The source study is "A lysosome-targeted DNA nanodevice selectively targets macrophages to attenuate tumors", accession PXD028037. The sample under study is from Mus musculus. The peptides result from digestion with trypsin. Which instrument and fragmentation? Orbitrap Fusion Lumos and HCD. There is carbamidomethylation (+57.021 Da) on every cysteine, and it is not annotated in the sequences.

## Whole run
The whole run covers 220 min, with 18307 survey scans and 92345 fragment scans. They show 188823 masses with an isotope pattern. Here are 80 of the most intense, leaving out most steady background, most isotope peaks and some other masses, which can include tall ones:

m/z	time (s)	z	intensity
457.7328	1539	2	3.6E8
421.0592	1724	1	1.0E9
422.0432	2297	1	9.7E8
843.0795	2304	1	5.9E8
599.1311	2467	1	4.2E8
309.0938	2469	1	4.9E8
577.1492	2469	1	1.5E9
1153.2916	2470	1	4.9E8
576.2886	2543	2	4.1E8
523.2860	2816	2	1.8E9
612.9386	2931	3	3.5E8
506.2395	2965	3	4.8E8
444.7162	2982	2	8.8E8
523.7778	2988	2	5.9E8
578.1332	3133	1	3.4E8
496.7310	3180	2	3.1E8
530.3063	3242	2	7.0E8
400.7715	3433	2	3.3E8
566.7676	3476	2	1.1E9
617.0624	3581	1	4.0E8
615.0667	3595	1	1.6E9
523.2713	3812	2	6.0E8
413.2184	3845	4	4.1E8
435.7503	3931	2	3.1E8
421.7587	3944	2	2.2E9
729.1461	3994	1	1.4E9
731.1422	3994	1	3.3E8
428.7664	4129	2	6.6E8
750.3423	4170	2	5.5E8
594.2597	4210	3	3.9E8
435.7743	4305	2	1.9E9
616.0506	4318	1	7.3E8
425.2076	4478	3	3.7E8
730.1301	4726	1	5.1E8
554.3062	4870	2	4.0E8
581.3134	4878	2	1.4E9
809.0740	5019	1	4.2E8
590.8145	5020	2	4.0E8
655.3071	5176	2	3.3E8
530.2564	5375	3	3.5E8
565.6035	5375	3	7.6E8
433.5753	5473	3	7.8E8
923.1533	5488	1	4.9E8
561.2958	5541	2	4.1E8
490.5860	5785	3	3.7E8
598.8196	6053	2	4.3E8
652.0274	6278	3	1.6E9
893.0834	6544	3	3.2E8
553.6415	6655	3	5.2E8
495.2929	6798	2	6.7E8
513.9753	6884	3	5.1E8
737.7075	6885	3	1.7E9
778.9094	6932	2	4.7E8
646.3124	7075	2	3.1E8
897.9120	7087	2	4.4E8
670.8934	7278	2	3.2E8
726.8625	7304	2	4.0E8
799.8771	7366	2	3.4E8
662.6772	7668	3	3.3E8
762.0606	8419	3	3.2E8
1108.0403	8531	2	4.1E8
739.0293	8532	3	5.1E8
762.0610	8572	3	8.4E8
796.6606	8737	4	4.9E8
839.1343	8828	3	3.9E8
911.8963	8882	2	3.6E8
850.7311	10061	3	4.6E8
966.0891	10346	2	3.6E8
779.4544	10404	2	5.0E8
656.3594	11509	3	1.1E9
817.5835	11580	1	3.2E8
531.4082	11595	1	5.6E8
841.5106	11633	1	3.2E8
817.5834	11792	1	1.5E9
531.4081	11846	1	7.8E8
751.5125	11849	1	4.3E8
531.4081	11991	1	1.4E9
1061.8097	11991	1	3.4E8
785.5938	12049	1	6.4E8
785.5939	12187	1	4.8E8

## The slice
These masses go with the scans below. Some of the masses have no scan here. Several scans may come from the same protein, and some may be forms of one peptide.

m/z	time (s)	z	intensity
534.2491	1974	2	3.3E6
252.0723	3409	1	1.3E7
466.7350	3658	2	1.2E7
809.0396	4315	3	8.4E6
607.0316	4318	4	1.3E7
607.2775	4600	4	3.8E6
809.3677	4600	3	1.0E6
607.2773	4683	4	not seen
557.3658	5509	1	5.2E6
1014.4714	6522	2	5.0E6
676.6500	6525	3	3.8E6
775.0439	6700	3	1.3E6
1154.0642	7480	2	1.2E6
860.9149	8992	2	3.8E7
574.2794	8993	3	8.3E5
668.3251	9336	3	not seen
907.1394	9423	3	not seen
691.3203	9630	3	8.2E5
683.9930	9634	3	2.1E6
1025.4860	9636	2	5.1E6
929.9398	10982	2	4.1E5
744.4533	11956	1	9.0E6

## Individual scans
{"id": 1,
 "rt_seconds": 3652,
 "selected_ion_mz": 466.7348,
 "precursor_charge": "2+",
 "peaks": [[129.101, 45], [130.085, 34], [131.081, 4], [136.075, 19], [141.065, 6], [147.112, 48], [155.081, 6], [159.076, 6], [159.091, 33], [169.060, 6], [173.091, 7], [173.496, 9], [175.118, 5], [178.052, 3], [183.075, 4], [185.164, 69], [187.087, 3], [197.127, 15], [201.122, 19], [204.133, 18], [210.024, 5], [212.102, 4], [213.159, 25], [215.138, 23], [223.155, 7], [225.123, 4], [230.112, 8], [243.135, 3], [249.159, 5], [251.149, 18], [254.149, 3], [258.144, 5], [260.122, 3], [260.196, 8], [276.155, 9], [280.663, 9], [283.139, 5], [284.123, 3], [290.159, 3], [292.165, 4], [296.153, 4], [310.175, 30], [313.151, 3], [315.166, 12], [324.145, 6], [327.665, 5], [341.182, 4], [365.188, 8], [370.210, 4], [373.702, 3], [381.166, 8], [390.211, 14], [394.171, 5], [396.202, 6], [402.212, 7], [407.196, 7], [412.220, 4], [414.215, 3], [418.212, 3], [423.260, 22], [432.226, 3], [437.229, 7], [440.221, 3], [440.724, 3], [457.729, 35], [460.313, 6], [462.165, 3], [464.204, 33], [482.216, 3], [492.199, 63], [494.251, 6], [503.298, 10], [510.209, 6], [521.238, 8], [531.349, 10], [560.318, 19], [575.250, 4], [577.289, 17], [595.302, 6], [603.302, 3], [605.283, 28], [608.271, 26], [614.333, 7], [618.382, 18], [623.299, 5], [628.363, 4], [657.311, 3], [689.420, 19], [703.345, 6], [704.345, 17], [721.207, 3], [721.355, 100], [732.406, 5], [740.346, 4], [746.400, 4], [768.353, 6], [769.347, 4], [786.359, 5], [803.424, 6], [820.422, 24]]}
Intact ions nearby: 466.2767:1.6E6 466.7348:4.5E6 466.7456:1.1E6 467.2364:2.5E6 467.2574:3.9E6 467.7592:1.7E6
Peak labels:
129.101: y1-H2O
130.085: y1-NH3
136.075: imm Y
147.112: y1
159.076: a2
159.091: imm W
169.060: b2-H2O
280.663: y4^2
292.165: y2-H2O
310.175: y2
365.188: y5-NH3^2
373.702: y5^2
381.166: int GWH
402.212: y6^2
414.215: int HLY
423.260: y3
437.229: int WHL
457.729: p-H2O^2
482.216: a4
492.199: b4-H2O
494.251: int GWHL
510.209: b4
560.318: y4
595.302: a5
605.283: b5-H2O
623.299: b5
746.400: y5
768.353: b6-H2O
786.359: b6
803.424: y6
Peptide: EGWHLYK
Confidence: 99%
From: Macrophage mannose receptor 1 (Mrc1, Q61830)
Likely also present: IVLSNMEK (2+, m/z 467.26): b2 213.159, y2 276.155, y3 407.196, y4 521.238, y5 608.271, y6 721.355, y7 820.422

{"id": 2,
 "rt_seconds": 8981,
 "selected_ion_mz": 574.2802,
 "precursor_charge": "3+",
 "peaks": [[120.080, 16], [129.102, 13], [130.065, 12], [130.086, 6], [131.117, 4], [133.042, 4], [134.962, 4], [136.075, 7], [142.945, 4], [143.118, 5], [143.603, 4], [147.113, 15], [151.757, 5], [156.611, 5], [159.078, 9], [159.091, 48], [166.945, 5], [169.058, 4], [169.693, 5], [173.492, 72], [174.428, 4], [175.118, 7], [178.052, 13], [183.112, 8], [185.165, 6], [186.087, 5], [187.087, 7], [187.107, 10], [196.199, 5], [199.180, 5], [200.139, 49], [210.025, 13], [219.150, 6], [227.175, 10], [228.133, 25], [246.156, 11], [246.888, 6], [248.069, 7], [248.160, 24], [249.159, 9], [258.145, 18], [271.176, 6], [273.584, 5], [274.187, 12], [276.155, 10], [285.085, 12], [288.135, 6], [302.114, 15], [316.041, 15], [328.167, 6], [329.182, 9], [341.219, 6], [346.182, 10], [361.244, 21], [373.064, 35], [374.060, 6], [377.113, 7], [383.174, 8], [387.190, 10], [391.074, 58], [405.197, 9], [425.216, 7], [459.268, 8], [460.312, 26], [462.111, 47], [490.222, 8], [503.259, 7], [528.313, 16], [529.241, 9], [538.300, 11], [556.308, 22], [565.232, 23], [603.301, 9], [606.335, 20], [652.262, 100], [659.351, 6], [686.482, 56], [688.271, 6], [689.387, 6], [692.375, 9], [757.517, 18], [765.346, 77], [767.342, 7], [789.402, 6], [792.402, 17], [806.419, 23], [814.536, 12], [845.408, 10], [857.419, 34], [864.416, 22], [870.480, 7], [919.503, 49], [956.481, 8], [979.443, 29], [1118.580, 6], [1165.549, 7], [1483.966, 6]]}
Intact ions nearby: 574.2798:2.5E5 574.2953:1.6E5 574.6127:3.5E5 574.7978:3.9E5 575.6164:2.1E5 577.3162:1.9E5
Peak labels:
129.102: y1-H2O
130.086: y1-NH3
133.042: imm C(cam)
147.113: y1
159.078: b2
159.091: imm W
186.087: int AGG
258.145: b3
276.155: y2
329.182: b4
377.113: int SCE
383.174: y6^2
387.190: y3-H2O
405.197: y3
425.216: b6-H2O
490.222: y8^2
528.313: a7
538.300: b7-H2O
556.308: b7
565.232: y4
652.262: y5
765.346: y6
857.419: b9
864.416: y7
956.481: b10
979.443: y8
Peptide: TGVAGGLWDVLSCEEK
Confidence: 99%
From: Macrophage mannose receptor 1 (Mrc1, Q61830)
Likely also present: NILNELFQR (2+, m/z 573.82): y1 175.118, b2 228.133, b3 341.219, y5 692.375, y6 806.419, y7 919.503

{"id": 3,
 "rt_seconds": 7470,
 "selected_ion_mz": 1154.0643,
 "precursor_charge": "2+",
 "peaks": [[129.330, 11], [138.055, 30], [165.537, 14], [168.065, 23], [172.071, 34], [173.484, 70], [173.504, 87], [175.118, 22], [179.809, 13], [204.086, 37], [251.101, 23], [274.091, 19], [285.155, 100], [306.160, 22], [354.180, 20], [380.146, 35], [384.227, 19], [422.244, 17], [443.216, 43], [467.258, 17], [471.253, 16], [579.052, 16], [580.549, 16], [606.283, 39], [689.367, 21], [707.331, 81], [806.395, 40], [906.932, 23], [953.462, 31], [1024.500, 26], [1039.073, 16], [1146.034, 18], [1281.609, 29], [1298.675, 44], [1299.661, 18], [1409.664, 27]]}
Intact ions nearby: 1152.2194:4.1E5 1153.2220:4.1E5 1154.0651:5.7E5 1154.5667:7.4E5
Peak labels:
172.071: b2
175.118: y1
285.155: b3
306.160: y2
384.227: b4
443.216: y3
471.253: b5
606.283: y4
707.331: y5
806.395: y6
953.462: y7
1024.500: y8
1281.609: y10
1409.664: y11
Peptide: GNLVSIENAQEQAFVTYHMR
Confidence: 99%
From: Macrophage mannose receptor 1 (Mrc1, Q61830)

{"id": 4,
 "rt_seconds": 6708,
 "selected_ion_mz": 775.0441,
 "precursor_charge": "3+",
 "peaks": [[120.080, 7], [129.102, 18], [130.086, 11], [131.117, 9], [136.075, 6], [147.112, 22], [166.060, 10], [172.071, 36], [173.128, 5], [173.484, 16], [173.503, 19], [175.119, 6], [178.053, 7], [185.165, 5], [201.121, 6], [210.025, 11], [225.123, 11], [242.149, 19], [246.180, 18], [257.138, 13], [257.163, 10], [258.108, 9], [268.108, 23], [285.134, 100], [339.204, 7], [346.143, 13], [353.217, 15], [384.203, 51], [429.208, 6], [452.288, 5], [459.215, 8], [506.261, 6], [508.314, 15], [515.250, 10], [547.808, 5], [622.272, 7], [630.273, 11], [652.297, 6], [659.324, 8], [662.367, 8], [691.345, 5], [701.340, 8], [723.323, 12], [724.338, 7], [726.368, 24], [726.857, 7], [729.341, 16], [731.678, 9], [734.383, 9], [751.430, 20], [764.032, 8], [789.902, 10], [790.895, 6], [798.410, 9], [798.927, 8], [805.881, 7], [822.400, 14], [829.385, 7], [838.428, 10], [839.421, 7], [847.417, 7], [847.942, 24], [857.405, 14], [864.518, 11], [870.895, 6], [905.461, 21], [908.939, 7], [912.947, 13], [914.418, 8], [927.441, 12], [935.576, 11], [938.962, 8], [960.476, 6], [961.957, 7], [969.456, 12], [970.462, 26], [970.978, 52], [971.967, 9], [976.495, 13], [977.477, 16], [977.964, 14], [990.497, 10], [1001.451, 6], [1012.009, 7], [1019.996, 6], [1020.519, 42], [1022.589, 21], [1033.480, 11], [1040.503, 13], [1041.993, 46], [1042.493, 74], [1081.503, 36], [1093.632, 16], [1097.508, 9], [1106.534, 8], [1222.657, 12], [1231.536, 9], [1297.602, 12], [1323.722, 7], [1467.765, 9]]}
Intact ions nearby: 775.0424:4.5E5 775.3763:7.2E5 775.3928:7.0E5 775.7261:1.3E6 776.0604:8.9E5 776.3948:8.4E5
Compared with scan 3, this peptide measures about 16.00 Da heavier. Shared peaks include scan 3's b2 and y1. Shifted by that mass: that scan's y3 to 459.215, y4 to 622.272, y5 to 723.323, y6 to 822.400, y7 to 969.456.
Peak labels:
120.080: imm F
136.075: imm Y
172.071: b2
175.119: y1
257.163: a3
459.215: y3
622.272: y4
659.324: y5-CH4SO
723.323: y5
805.881: y13^2
822.400: y6
905.461: y7-CH4SO
961.957: y16-NH3^2
969.456: y7
970.462: y16^2
1019.996: y17^2
1040.503: y8
1297.602: y10
Peptide: GNLVSIENAQEQAFVTYHM(ox)R
Confidence: 90%
From: Macrophage mannose receptor 1 (Mrc1, Q61830)
Likely also present: FHVMDVQGSTEASAIKDYVVK (3+, m/z 775.39): y1 147.112, y2 246.180, b2 285.134, b3 384.203, y4 508.314, b5 630.273, b6 729.341, b7 857.405, y7 864.518, b8 914.418, b9 1001.451, y9 1022.589, y10 1093.632, y12 1323.722, y14 1467.765

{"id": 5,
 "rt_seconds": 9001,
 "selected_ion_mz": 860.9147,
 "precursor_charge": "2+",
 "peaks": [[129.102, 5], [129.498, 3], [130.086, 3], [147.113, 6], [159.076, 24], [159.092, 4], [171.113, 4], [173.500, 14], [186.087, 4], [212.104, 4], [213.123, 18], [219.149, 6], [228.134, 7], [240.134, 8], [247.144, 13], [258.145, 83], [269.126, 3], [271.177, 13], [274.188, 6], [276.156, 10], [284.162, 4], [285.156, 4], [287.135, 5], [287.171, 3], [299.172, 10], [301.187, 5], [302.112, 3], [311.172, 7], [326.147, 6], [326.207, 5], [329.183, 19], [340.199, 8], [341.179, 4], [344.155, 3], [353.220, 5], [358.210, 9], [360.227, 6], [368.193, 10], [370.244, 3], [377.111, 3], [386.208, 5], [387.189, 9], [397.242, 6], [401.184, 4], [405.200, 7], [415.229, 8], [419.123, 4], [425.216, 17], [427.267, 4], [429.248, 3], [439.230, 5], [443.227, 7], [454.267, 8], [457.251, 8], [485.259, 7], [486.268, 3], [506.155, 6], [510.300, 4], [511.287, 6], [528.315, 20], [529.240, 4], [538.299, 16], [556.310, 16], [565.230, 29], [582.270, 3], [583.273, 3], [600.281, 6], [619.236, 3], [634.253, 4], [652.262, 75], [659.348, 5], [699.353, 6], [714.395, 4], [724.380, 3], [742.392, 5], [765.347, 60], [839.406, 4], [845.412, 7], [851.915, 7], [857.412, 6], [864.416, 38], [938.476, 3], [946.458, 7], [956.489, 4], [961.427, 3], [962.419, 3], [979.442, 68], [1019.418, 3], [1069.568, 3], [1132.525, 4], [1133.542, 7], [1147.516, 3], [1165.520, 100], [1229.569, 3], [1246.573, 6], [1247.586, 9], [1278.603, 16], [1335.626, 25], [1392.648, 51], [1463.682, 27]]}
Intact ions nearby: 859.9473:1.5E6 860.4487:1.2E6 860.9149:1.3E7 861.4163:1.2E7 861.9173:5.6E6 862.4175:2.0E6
The same neutral mass as scan 2, in a different charge state and at about the same time. The peaks in common include that scan's y1, y2, y3, y4, y5, y6, y7 and y8.
Peak labels:
129.102: y1-H2O
130.086: y1-NH3
147.113: y1
159.076: b2
159.092: imm W
171.113: int VA
186.087: int AGG
228.134: int GVA
240.134: b3-H2O
258.145: b3
276.156: y2
285.156: int GVAG
299.172: int AGGL
301.187: a4
302.112: int WD
311.172: b4-H2O
329.183: b4
358.210: a5
368.193: b5-H2O
377.111: int SCE
386.208: b5
387.189: y3-H2O
401.184: int WDV
405.200: y3
415.229: a6
419.123: int CEE
425.216: b6-H2O
443.227: b6
506.155: int SCEE
528.315: a7
538.299: b7-H2O
556.310: b7
565.230: y4
634.253: y5-H2O
652.262: y5
714.395: a8
724.380: b8-H2O
742.392: b8
765.347: y6
839.406: b9-H2O
851.915: p-H2O^2
857.412: b9
864.416: y7
938.476: b10-H2O
956.489: b10
961.427: y8-H2O
962.419: y8-NH3
979.442: y8
1069.568: b11
1147.516: y9-H2O
1165.520: y9
1278.603: y10
1335.626: y11
1392.648: y12
1463.682: y13
Peptide: TGVAGGLWDVLSCEEK
Confidence: 99%
From: Macrophage mannose receptor 1 (Mrc1, Q61830)

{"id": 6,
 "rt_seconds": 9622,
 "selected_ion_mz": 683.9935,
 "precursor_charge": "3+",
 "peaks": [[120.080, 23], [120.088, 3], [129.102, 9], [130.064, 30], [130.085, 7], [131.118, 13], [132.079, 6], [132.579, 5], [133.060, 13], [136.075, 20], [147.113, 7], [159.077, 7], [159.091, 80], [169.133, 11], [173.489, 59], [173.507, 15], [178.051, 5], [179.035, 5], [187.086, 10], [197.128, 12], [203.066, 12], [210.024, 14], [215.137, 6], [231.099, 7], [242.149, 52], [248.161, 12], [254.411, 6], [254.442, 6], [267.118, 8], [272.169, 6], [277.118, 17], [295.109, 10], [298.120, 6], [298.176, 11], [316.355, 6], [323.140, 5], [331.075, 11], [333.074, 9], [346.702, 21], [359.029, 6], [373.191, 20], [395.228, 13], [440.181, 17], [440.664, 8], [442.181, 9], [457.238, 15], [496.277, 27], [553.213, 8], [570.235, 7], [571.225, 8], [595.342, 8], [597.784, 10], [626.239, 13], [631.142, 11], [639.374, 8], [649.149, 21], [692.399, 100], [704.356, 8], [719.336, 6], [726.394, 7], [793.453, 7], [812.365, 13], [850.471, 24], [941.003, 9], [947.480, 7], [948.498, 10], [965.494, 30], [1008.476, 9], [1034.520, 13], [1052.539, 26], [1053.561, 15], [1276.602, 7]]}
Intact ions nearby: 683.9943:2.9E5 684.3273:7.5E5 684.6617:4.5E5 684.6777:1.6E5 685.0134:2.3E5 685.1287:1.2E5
Peak labels:
120.080: imm F
129.102: y1-H2O
130.085: y1-NH3
136.075: imm Y
147.113: y1
159.077: int GT
159.091: imm W
169.133: int PV-CO
197.128: int PV
203.066: int SD
242.149: b2
248.161: y2
267.118: int MY-CO
277.118: int FE
295.109: int MY
298.176: y5^2
346.702: y6^2
373.191: b3
395.228: y3
440.181: int YFE
442.181: int MYF
496.277: y4
570.235: int QMYF
571.225: int MYFE
595.342: y5
692.399: y6
793.453: y7
812.365: b6
850.471: y8
947.480: y9-H2O
965.494: y9
1034.520: y10-H2O
Peptide: IQMYFEWSDGTPVTFTK
Confidence: 99%
From: Macrophage mannose receptor 1 (Mrc1, Q61830)

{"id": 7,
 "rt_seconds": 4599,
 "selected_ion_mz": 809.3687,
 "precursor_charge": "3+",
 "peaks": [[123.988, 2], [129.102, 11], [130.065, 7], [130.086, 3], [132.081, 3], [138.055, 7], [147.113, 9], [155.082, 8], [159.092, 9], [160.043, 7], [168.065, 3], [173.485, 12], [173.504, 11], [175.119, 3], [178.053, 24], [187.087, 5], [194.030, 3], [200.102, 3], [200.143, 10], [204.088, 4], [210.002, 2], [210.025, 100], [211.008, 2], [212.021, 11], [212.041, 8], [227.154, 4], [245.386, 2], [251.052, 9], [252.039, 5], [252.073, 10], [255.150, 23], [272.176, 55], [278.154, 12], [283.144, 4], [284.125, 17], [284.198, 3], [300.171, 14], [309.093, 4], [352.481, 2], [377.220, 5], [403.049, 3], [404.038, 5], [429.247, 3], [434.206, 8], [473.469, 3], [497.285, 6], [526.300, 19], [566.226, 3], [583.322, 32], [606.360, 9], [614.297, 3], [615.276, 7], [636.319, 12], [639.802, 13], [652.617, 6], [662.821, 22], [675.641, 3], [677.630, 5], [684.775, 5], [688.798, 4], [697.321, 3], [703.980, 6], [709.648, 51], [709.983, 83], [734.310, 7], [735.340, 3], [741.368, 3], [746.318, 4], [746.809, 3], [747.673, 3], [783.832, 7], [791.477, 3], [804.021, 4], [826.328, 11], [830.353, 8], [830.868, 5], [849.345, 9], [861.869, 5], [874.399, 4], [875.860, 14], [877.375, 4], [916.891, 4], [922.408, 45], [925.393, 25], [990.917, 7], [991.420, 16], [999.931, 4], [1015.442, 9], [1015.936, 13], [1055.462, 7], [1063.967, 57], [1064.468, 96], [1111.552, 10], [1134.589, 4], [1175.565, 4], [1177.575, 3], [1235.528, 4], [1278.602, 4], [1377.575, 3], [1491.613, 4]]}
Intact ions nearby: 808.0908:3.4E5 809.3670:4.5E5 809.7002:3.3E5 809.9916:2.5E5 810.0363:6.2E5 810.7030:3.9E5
Peak labels:
129.102: y1-H2O
130.086: y1-NH3
147.113: y1
159.092: imm W
272.176: a2
278.154: y2
284.125: int PGE
300.171: b2
377.220: y3
636.319: y5
639.802: y10^2
688.798: y11-NH3^2
697.321: y11^2
709.648: y18^3
709.983: y18^3 isotope
734.310: y6-NH3
830.353: y13^2
922.408: y15^2
991.420: y8-NH3
1015.442: y17^2
1015.936: y17^2 isotope
1055.462: y18-NH3^2
1063.967: y18^2
1064.468: y18^2 isotope
1278.602: y10
Peptide: WLPGEPSHEN(deam)NRQEDCVVMK
Confidence: 98%
From: Macrophage mannose receptor 1 (Mrc1, Q61830)

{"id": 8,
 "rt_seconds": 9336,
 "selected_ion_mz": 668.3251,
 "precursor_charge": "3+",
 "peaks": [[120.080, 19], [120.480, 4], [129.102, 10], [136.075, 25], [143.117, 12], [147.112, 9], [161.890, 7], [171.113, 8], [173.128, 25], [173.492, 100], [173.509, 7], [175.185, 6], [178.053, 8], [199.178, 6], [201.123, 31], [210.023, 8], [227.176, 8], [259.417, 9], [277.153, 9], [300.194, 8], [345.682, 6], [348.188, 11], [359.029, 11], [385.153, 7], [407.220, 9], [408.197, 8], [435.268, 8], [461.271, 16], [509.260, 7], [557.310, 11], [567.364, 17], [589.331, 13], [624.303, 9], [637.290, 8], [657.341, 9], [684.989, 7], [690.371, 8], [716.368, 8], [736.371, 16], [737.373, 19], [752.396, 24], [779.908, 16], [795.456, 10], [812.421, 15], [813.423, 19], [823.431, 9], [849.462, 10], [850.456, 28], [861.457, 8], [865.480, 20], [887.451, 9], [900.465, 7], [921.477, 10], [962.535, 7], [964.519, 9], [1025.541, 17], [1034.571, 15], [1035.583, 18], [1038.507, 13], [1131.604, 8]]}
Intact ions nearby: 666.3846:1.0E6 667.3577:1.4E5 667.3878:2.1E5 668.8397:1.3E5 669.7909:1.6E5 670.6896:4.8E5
Peak labels:
120.080: imm F
129.102: y1-H2O
136.075: imm Y
147.112: y1
624.303: y5
737.373: y6
779.908: y13^2
823.431: y14^2
850.456: y7
887.451: y15^2
Peptide: N(deam)GGQSPYFIGMLISM(ox)DKK
Confidence: 55%
Close rivals: other [45%]
From: Macrophage mannose receptor 1 (Mrc1, Q61830), if the peptide is right

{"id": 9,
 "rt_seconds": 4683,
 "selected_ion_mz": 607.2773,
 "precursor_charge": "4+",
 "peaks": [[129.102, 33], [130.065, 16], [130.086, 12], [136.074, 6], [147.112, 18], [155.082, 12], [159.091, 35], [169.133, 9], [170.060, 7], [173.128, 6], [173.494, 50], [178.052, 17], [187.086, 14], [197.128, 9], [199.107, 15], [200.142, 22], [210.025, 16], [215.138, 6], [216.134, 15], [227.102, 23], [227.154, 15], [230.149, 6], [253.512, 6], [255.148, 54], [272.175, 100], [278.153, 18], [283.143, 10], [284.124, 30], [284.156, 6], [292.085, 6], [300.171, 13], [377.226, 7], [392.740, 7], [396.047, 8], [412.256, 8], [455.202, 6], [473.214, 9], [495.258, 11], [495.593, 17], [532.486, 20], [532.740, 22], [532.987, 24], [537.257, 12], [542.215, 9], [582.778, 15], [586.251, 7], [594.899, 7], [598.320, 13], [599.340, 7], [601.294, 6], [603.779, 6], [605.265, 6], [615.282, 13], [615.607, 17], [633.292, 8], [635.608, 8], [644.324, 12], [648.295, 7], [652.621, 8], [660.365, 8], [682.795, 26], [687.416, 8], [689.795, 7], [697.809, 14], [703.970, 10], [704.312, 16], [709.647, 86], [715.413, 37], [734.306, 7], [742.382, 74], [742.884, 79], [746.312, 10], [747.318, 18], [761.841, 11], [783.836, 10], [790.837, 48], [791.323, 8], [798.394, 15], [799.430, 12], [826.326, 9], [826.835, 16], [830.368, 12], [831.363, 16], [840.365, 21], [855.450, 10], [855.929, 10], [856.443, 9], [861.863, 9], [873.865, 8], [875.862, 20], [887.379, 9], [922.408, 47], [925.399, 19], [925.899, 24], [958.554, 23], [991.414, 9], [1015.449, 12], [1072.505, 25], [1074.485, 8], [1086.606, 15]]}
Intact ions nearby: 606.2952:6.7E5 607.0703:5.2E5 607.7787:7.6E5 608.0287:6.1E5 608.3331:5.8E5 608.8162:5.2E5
The same neutral mass as scan 7, at another charge. A modification may sit on another residue here, which would move the fragments between the two sites. Recurring here: that scan's b2, y1, y2, y3, y13^2, y15^2, y17^2 and y18^3.
Peak labels:
129.102: y1-H2O
130.086: y1-NH3
147.112: y1
159.091: imm W
272.175: a2
278.153: y2
284.124: int PGE
300.171: b2
377.226: y3
532.486: y18^4
532.740: y18^4 isotope
532.987: y18^4 2nd isotope
582.778: y9^2
605.265: int PGEPSH
615.282: y15^3
709.647: y18^3
761.841: y12^2
830.368: y13^2
873.865: y14^2
887.379: b15-NH3^2
922.408: y15^2
991.414: y8-NH3
1015.449: y17^2
Peptide: WLPGEPSHENN(deam)RQEDCVVMK
Confidence: 75%
Close rivals: WLPGEPSHEN(deam)NRQEDCVVMK [20%]
The fragments leave the site open.
From: Macrophage mannose receptor 1 (Mrc1, Q61830)

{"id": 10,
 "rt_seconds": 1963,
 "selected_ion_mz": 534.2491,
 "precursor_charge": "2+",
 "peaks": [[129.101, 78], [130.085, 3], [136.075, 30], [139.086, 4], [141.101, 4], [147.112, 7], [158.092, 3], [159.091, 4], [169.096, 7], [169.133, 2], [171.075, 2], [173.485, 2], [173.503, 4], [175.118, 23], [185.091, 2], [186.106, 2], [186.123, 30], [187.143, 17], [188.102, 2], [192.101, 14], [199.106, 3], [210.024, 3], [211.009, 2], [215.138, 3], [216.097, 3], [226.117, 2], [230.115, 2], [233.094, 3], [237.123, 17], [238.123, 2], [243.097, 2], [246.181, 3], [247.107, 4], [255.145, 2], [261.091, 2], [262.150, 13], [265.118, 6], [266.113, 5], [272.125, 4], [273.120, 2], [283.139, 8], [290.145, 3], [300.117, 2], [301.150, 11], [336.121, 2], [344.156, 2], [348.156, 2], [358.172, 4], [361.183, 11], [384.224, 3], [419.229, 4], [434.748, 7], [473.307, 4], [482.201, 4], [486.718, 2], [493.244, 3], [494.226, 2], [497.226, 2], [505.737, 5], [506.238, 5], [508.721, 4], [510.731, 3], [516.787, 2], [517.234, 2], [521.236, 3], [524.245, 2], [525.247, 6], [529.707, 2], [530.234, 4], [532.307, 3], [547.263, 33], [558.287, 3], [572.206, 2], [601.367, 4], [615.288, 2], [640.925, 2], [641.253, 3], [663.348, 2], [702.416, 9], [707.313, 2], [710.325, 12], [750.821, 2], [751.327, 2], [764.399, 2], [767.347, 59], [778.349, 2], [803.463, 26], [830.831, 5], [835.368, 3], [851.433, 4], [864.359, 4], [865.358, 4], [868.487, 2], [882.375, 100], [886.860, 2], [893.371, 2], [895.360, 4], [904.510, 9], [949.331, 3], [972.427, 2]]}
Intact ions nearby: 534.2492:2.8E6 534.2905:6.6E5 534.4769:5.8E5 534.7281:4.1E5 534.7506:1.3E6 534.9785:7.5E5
Peak labels:
136.075: imm Y
158.092: y1-NH3
159.091: imm W
169.096: b2-NH3
171.075: b4-NH3^2
175.118: y1
186.123: b2
273.120: y2-NH3
283.139: b3-H2O
290.145: y2
301.150: b3
336.121: int DGY
344.156: y3-NH3
358.172: b4
361.183: y3
497.226: y8-NH3^2
505.737: y8^2
506.238: y8^2 isotope
521.236: b5
525.247: p-H2O^2
530.234: y4-NH3
547.263: y4
707.313: b6
710.325: y5
767.347: y6
778.349: b7
864.359: y7-H2O
882.375: y7
893.371: b8
Peptide: GKDGYWADR
Confidence: 99%
From: Macrophage mannose receptor 1 (Mrc1, Q61830)

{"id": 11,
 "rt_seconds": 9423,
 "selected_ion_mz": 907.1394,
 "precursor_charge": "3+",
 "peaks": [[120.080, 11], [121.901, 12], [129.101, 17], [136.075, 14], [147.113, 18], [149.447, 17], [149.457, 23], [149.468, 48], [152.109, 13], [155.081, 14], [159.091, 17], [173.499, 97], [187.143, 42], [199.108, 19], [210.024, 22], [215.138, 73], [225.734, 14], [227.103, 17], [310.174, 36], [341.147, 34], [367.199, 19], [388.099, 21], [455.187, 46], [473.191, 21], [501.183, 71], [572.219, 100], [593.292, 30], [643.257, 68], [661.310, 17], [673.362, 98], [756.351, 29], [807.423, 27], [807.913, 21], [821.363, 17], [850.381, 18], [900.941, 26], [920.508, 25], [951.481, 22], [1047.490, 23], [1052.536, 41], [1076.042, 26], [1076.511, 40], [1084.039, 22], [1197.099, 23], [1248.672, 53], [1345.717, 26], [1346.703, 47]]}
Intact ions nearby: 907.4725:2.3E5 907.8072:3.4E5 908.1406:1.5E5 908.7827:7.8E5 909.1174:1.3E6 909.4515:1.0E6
Peak labels:
129.101: y1-H2O
136.075: imm Y
147.113: y1
159.091: imm W
187.143: a2
215.138: b2
310.174: y2
341.147: int PQD
367.199: int PTPA
455.187: int PQDN
593.292: int PEPTPA
673.362: y12^2
920.508: b9
951.481: y8
1052.536: y9
1248.672: y11
1345.717: y12
Peptide: TLLPEPTPAPQDNPPVTADGWVIYK
Confidence: 90%
From: Macrophage mannose receptor 1 (Mrc1, Q61830)

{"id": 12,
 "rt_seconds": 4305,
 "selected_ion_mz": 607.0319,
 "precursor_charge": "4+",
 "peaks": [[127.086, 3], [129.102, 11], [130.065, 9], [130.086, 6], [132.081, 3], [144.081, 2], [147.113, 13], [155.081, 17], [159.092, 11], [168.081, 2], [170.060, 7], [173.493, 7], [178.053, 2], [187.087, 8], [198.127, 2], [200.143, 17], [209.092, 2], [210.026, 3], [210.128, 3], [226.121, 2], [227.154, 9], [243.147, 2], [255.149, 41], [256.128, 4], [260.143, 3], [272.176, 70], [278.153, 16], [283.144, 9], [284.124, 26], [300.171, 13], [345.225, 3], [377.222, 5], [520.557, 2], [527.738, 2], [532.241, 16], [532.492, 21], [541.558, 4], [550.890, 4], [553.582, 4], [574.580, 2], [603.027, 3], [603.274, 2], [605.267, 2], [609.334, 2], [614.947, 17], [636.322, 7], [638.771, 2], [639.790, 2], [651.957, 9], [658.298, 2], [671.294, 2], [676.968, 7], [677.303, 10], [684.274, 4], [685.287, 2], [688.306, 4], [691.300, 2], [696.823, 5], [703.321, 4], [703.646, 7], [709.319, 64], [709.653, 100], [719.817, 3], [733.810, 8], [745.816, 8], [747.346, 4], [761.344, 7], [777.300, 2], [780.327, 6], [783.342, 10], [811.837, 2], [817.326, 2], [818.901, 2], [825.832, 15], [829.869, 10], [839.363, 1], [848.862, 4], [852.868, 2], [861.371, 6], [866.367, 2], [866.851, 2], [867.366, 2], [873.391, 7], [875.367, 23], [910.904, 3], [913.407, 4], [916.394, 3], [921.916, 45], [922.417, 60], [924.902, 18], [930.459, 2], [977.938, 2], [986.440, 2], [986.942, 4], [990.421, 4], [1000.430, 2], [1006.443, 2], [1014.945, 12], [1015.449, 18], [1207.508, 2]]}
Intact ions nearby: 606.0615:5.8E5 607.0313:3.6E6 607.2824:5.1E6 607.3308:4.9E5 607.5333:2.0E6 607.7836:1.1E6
Relative to scan 7, this peptide measures about 0.99 Da lighter. Shared peaks include scan 7's b2, y1, y2, y3 and y5. Shifted by that mass, divided by the ion's charge: scan 7's y11^2 to 696.823, y13^2 to 829.869, y15^2 to 921.916, y17^2 to 1014.945, y18^3 to 709.319.
Peak labels:
129.102: y1-H2O
130.086: y1-NH3
147.113: y1
159.092: imm W
260.143: y2-H2O
272.176: a2
278.153: y2
284.124: int PGE
300.171: b2
377.222: y3
532.241: y18^4
532.492: y18^4 isotope
553.582: y13^3
605.267: int PGEPSH
614.947: y15^3
636.322: y5
676.968: y17^3
677.303: y17^3 isotope
688.306: y11-NH3^2
696.823: y11^2
709.319: y18^3
709.653: y18^3 isotope
761.344: y12^2
829.869: y13^2
873.391: y14^2
913.407: y15-NH3^2
921.916: y15^2
922.417: y15^2 isotope
986.440: y16^2
986.942: y16^2 isotope
1006.443: y17-NH3^2
1014.945: y17^2
1015.449: y17^2 isotope
Peptide: WLPGEPSHENNRQEDCVVMK
Confidence: 99%
From: Macrophage mannose receptor 1 (Mrc1, Q61830)

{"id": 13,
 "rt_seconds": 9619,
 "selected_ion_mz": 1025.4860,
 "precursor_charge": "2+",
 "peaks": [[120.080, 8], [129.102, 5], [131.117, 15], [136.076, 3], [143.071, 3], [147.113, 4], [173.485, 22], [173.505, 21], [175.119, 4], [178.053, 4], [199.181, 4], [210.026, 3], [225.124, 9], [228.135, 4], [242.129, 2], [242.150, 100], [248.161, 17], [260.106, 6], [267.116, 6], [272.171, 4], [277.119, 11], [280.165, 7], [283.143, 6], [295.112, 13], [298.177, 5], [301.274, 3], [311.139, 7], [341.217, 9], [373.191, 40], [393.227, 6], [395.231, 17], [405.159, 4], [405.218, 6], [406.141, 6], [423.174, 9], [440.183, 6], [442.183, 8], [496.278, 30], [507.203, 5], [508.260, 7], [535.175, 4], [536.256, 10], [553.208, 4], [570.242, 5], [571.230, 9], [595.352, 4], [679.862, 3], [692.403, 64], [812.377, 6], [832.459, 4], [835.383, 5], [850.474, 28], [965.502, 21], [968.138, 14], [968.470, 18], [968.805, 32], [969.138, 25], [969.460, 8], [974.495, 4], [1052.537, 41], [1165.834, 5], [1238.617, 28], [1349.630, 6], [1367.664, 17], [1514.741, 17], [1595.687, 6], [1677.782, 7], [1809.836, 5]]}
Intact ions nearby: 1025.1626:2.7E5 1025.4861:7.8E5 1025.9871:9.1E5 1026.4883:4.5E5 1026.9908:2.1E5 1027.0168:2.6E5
Same neutral mass as scan 6, at another charge and at about the same time. Shared peaks include scan 6's y1, y2, y3, y4, y5, y6, y8 and y9.
Peak labels:
120.080: imm F
129.102: y1-H2O
136.076: imm Y
147.113: y1
225.124: b2-NH3
242.150: b2
248.161: y2
260.106: int QM
267.116: int MY-CO
277.119: int FE
280.165: int TPV-H2O
295.112: int MY
298.177: int TPV
311.139: int YF
373.191: b3
395.231: y3
423.174: int QMY
440.183: int YFE
442.183: int MYF
496.278: y4
508.260: a4
536.256: b4
570.242: int QMYF
571.230: int MYFE
595.352: y5
692.403: y6
812.377: b6
832.459: y8-H2O
850.474: y8
965.502: y9
1052.537: y10
1238.617: y11
1349.630: y12-H2O
1367.664: y12
1514.741: y13
1677.782: y14
Peptide: IQMYFEWSDGTPVTFTK
Confidence: 99%
From: Macrophage mannose receptor 1 (Mrc1, Q61830)

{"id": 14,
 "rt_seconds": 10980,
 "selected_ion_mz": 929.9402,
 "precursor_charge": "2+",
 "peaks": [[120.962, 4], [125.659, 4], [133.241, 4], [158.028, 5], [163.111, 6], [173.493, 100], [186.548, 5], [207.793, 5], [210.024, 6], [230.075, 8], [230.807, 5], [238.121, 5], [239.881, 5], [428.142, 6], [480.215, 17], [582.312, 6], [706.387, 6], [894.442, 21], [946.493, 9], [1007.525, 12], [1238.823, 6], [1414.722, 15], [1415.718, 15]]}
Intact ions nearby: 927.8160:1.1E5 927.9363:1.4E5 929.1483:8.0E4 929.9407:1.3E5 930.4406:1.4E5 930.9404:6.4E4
Peak labels:
230.075: b3
428.142: b5-NH3
480.215: y4
706.387: y6
894.442: y8
1007.525: y9
1414.722: y12
1415.718: y12 isotope
Peptide: N(deam)GGQSPYFIGMLISMDK
Confidence: 85%
Close rivals: other [15%]
From: Macrophage mannose receptor 1 (Mrc1, Q61830)

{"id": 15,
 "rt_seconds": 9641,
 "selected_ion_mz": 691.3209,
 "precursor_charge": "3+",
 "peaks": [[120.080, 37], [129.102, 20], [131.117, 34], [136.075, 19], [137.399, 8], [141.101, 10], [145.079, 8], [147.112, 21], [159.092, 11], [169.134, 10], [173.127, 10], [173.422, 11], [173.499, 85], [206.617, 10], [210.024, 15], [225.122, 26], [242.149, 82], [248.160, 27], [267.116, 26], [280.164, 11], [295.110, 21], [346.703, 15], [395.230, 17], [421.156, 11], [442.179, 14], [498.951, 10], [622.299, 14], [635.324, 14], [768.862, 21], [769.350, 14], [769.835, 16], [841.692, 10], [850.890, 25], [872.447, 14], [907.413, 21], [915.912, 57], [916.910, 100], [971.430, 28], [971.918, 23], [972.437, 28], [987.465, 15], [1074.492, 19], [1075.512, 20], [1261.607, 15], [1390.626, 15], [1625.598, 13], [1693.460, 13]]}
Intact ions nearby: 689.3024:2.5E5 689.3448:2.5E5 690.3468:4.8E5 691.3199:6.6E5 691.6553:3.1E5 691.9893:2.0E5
Relative to scan 6, the neutral mass is about 21.98 Da heavier. Recurring here: that scan's b2, y1, y2, y3 and y6^2. Moved by the same mass: that scan's y9 to 987.465.
Peak labels:
120.080: imm F
129.102: y1-H2O
136.075: imm Y
147.112: y1
159.092: imm W
225.122: b2-NH3
242.149: b2
248.160: y2
346.703: y6^2
395.230: y3
442.179: int MYF
768.862: y13^2
915.912: y15^2
971.430: y16-NH3^2
987.465: y9
1074.492: y10
Peptide: IQMYFEWSDGTPVTFTK with a sodium ion in place of a proton (+21.982 Da) (unlocalised)
Confidence: 90%
From: Macrophage mannose receptor 1 (Mrc1, Q61830)

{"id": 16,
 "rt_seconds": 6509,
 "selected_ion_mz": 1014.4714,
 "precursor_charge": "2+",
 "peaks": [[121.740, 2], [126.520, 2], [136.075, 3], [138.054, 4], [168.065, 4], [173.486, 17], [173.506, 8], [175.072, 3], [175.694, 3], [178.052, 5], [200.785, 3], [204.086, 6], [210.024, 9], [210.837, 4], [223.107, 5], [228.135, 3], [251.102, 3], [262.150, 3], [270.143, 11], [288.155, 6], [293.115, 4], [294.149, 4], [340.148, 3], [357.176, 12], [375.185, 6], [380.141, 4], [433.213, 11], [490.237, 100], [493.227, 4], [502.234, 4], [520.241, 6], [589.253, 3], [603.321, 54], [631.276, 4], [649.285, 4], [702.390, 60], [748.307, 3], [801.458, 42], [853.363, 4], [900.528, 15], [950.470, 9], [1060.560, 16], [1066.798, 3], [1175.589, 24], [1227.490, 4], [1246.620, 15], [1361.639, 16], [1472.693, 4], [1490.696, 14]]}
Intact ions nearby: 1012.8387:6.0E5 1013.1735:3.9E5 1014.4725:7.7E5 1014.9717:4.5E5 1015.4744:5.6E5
Peak labels:
136.075: imm Y
175.072: b2
223.107: int SY-CO
228.135: int IGG
251.102: int SY
262.150: y2
270.143: b3-H2O
288.155: b3
293.115: int YE
357.176: b4-H2O
375.185: b4
433.213: y4
490.237: y5
493.227: int LSYE
520.241: b5-H2O
603.321: y6
649.285: b6-H2O
702.390: y7
801.458: y8
853.363: b8
900.528: y9
1060.560: y10
1175.589: y11
1227.490: b11
1246.620: y12
1361.639: y13
1472.693: y14-H2O
1490.696: y14
Peptide: SSLSYEDADCVVVIGGNSR
Confidence: 99%
From: Macrophage mannose receptor 1 (Mrc1, Q61830)

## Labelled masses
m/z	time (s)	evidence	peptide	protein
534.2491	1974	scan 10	GKDGYWADR	Mrc1
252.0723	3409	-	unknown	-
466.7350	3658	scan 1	EGWHLYK	Mrc1
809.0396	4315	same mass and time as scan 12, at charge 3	WLPGEPSHENNRQEDCVVMK	Mrc1
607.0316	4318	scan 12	WLPGEPSHENNRQEDCVVMK	Mrc1
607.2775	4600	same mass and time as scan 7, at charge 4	WLPGEPSHEN(deam)NRQEDCVVMK	Mrc1
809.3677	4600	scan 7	WLPGEPSHEN(deam)NRQEDCVVMK	Mrc1
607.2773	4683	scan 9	WLPGEPSHENN(deam)RQEDCVVMK (site uncertain)	Mrc1
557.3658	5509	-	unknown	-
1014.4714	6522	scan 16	SSLSYEDADCVVVIGGNSR	Mrc1
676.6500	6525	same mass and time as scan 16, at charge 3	SSLSYEDADCVVVIGGNSR	Mrc1
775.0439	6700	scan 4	GNLVSIENAQEQAFVTYHM(ox)R	Mrc1
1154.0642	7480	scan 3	GNLVSIENAQEQAFVTYHMR	Mrc1
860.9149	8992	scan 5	TGVAGGLWDVLSCEEK	Mrc1
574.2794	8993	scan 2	TGVAGGLWDVLSCEEK	Mrc1
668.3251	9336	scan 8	N(deam)GGQSPYFIGMLISM(ox)DKK (uncertain)	Mrc1, if the peptide is right
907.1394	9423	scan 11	TLLPEPTPAPQDNPPVTADGWVIYK	Mrc1
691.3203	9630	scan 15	IQMYFEWSDGTPVTFTK, carrying a sodium ion in place of a proton (+21.982 Da) at an undetermined site	Mrc1
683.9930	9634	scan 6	IQMYFEWSDGTPVTFTK	Mrc1
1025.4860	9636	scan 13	IQMYFEWSDGTPVTFTK	Mrc1
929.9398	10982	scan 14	N(deam)GGQSPYFIGMLISMDK	Mrc1
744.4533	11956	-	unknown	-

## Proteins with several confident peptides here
- Scans 1, 2, 3, 4, 5, 6, 7, 9, 10, 11, 12, 13, 14, 15 and 16: 9 peptides of Macrophage mannose receptor 1 (Mrc1, Q61830). These scans cover residues 431-476, 605-620, 784-808, 854-870, 946-952, 981-1000 and 1042-1060 of its 1456 residues. Scan 8 may belong here too.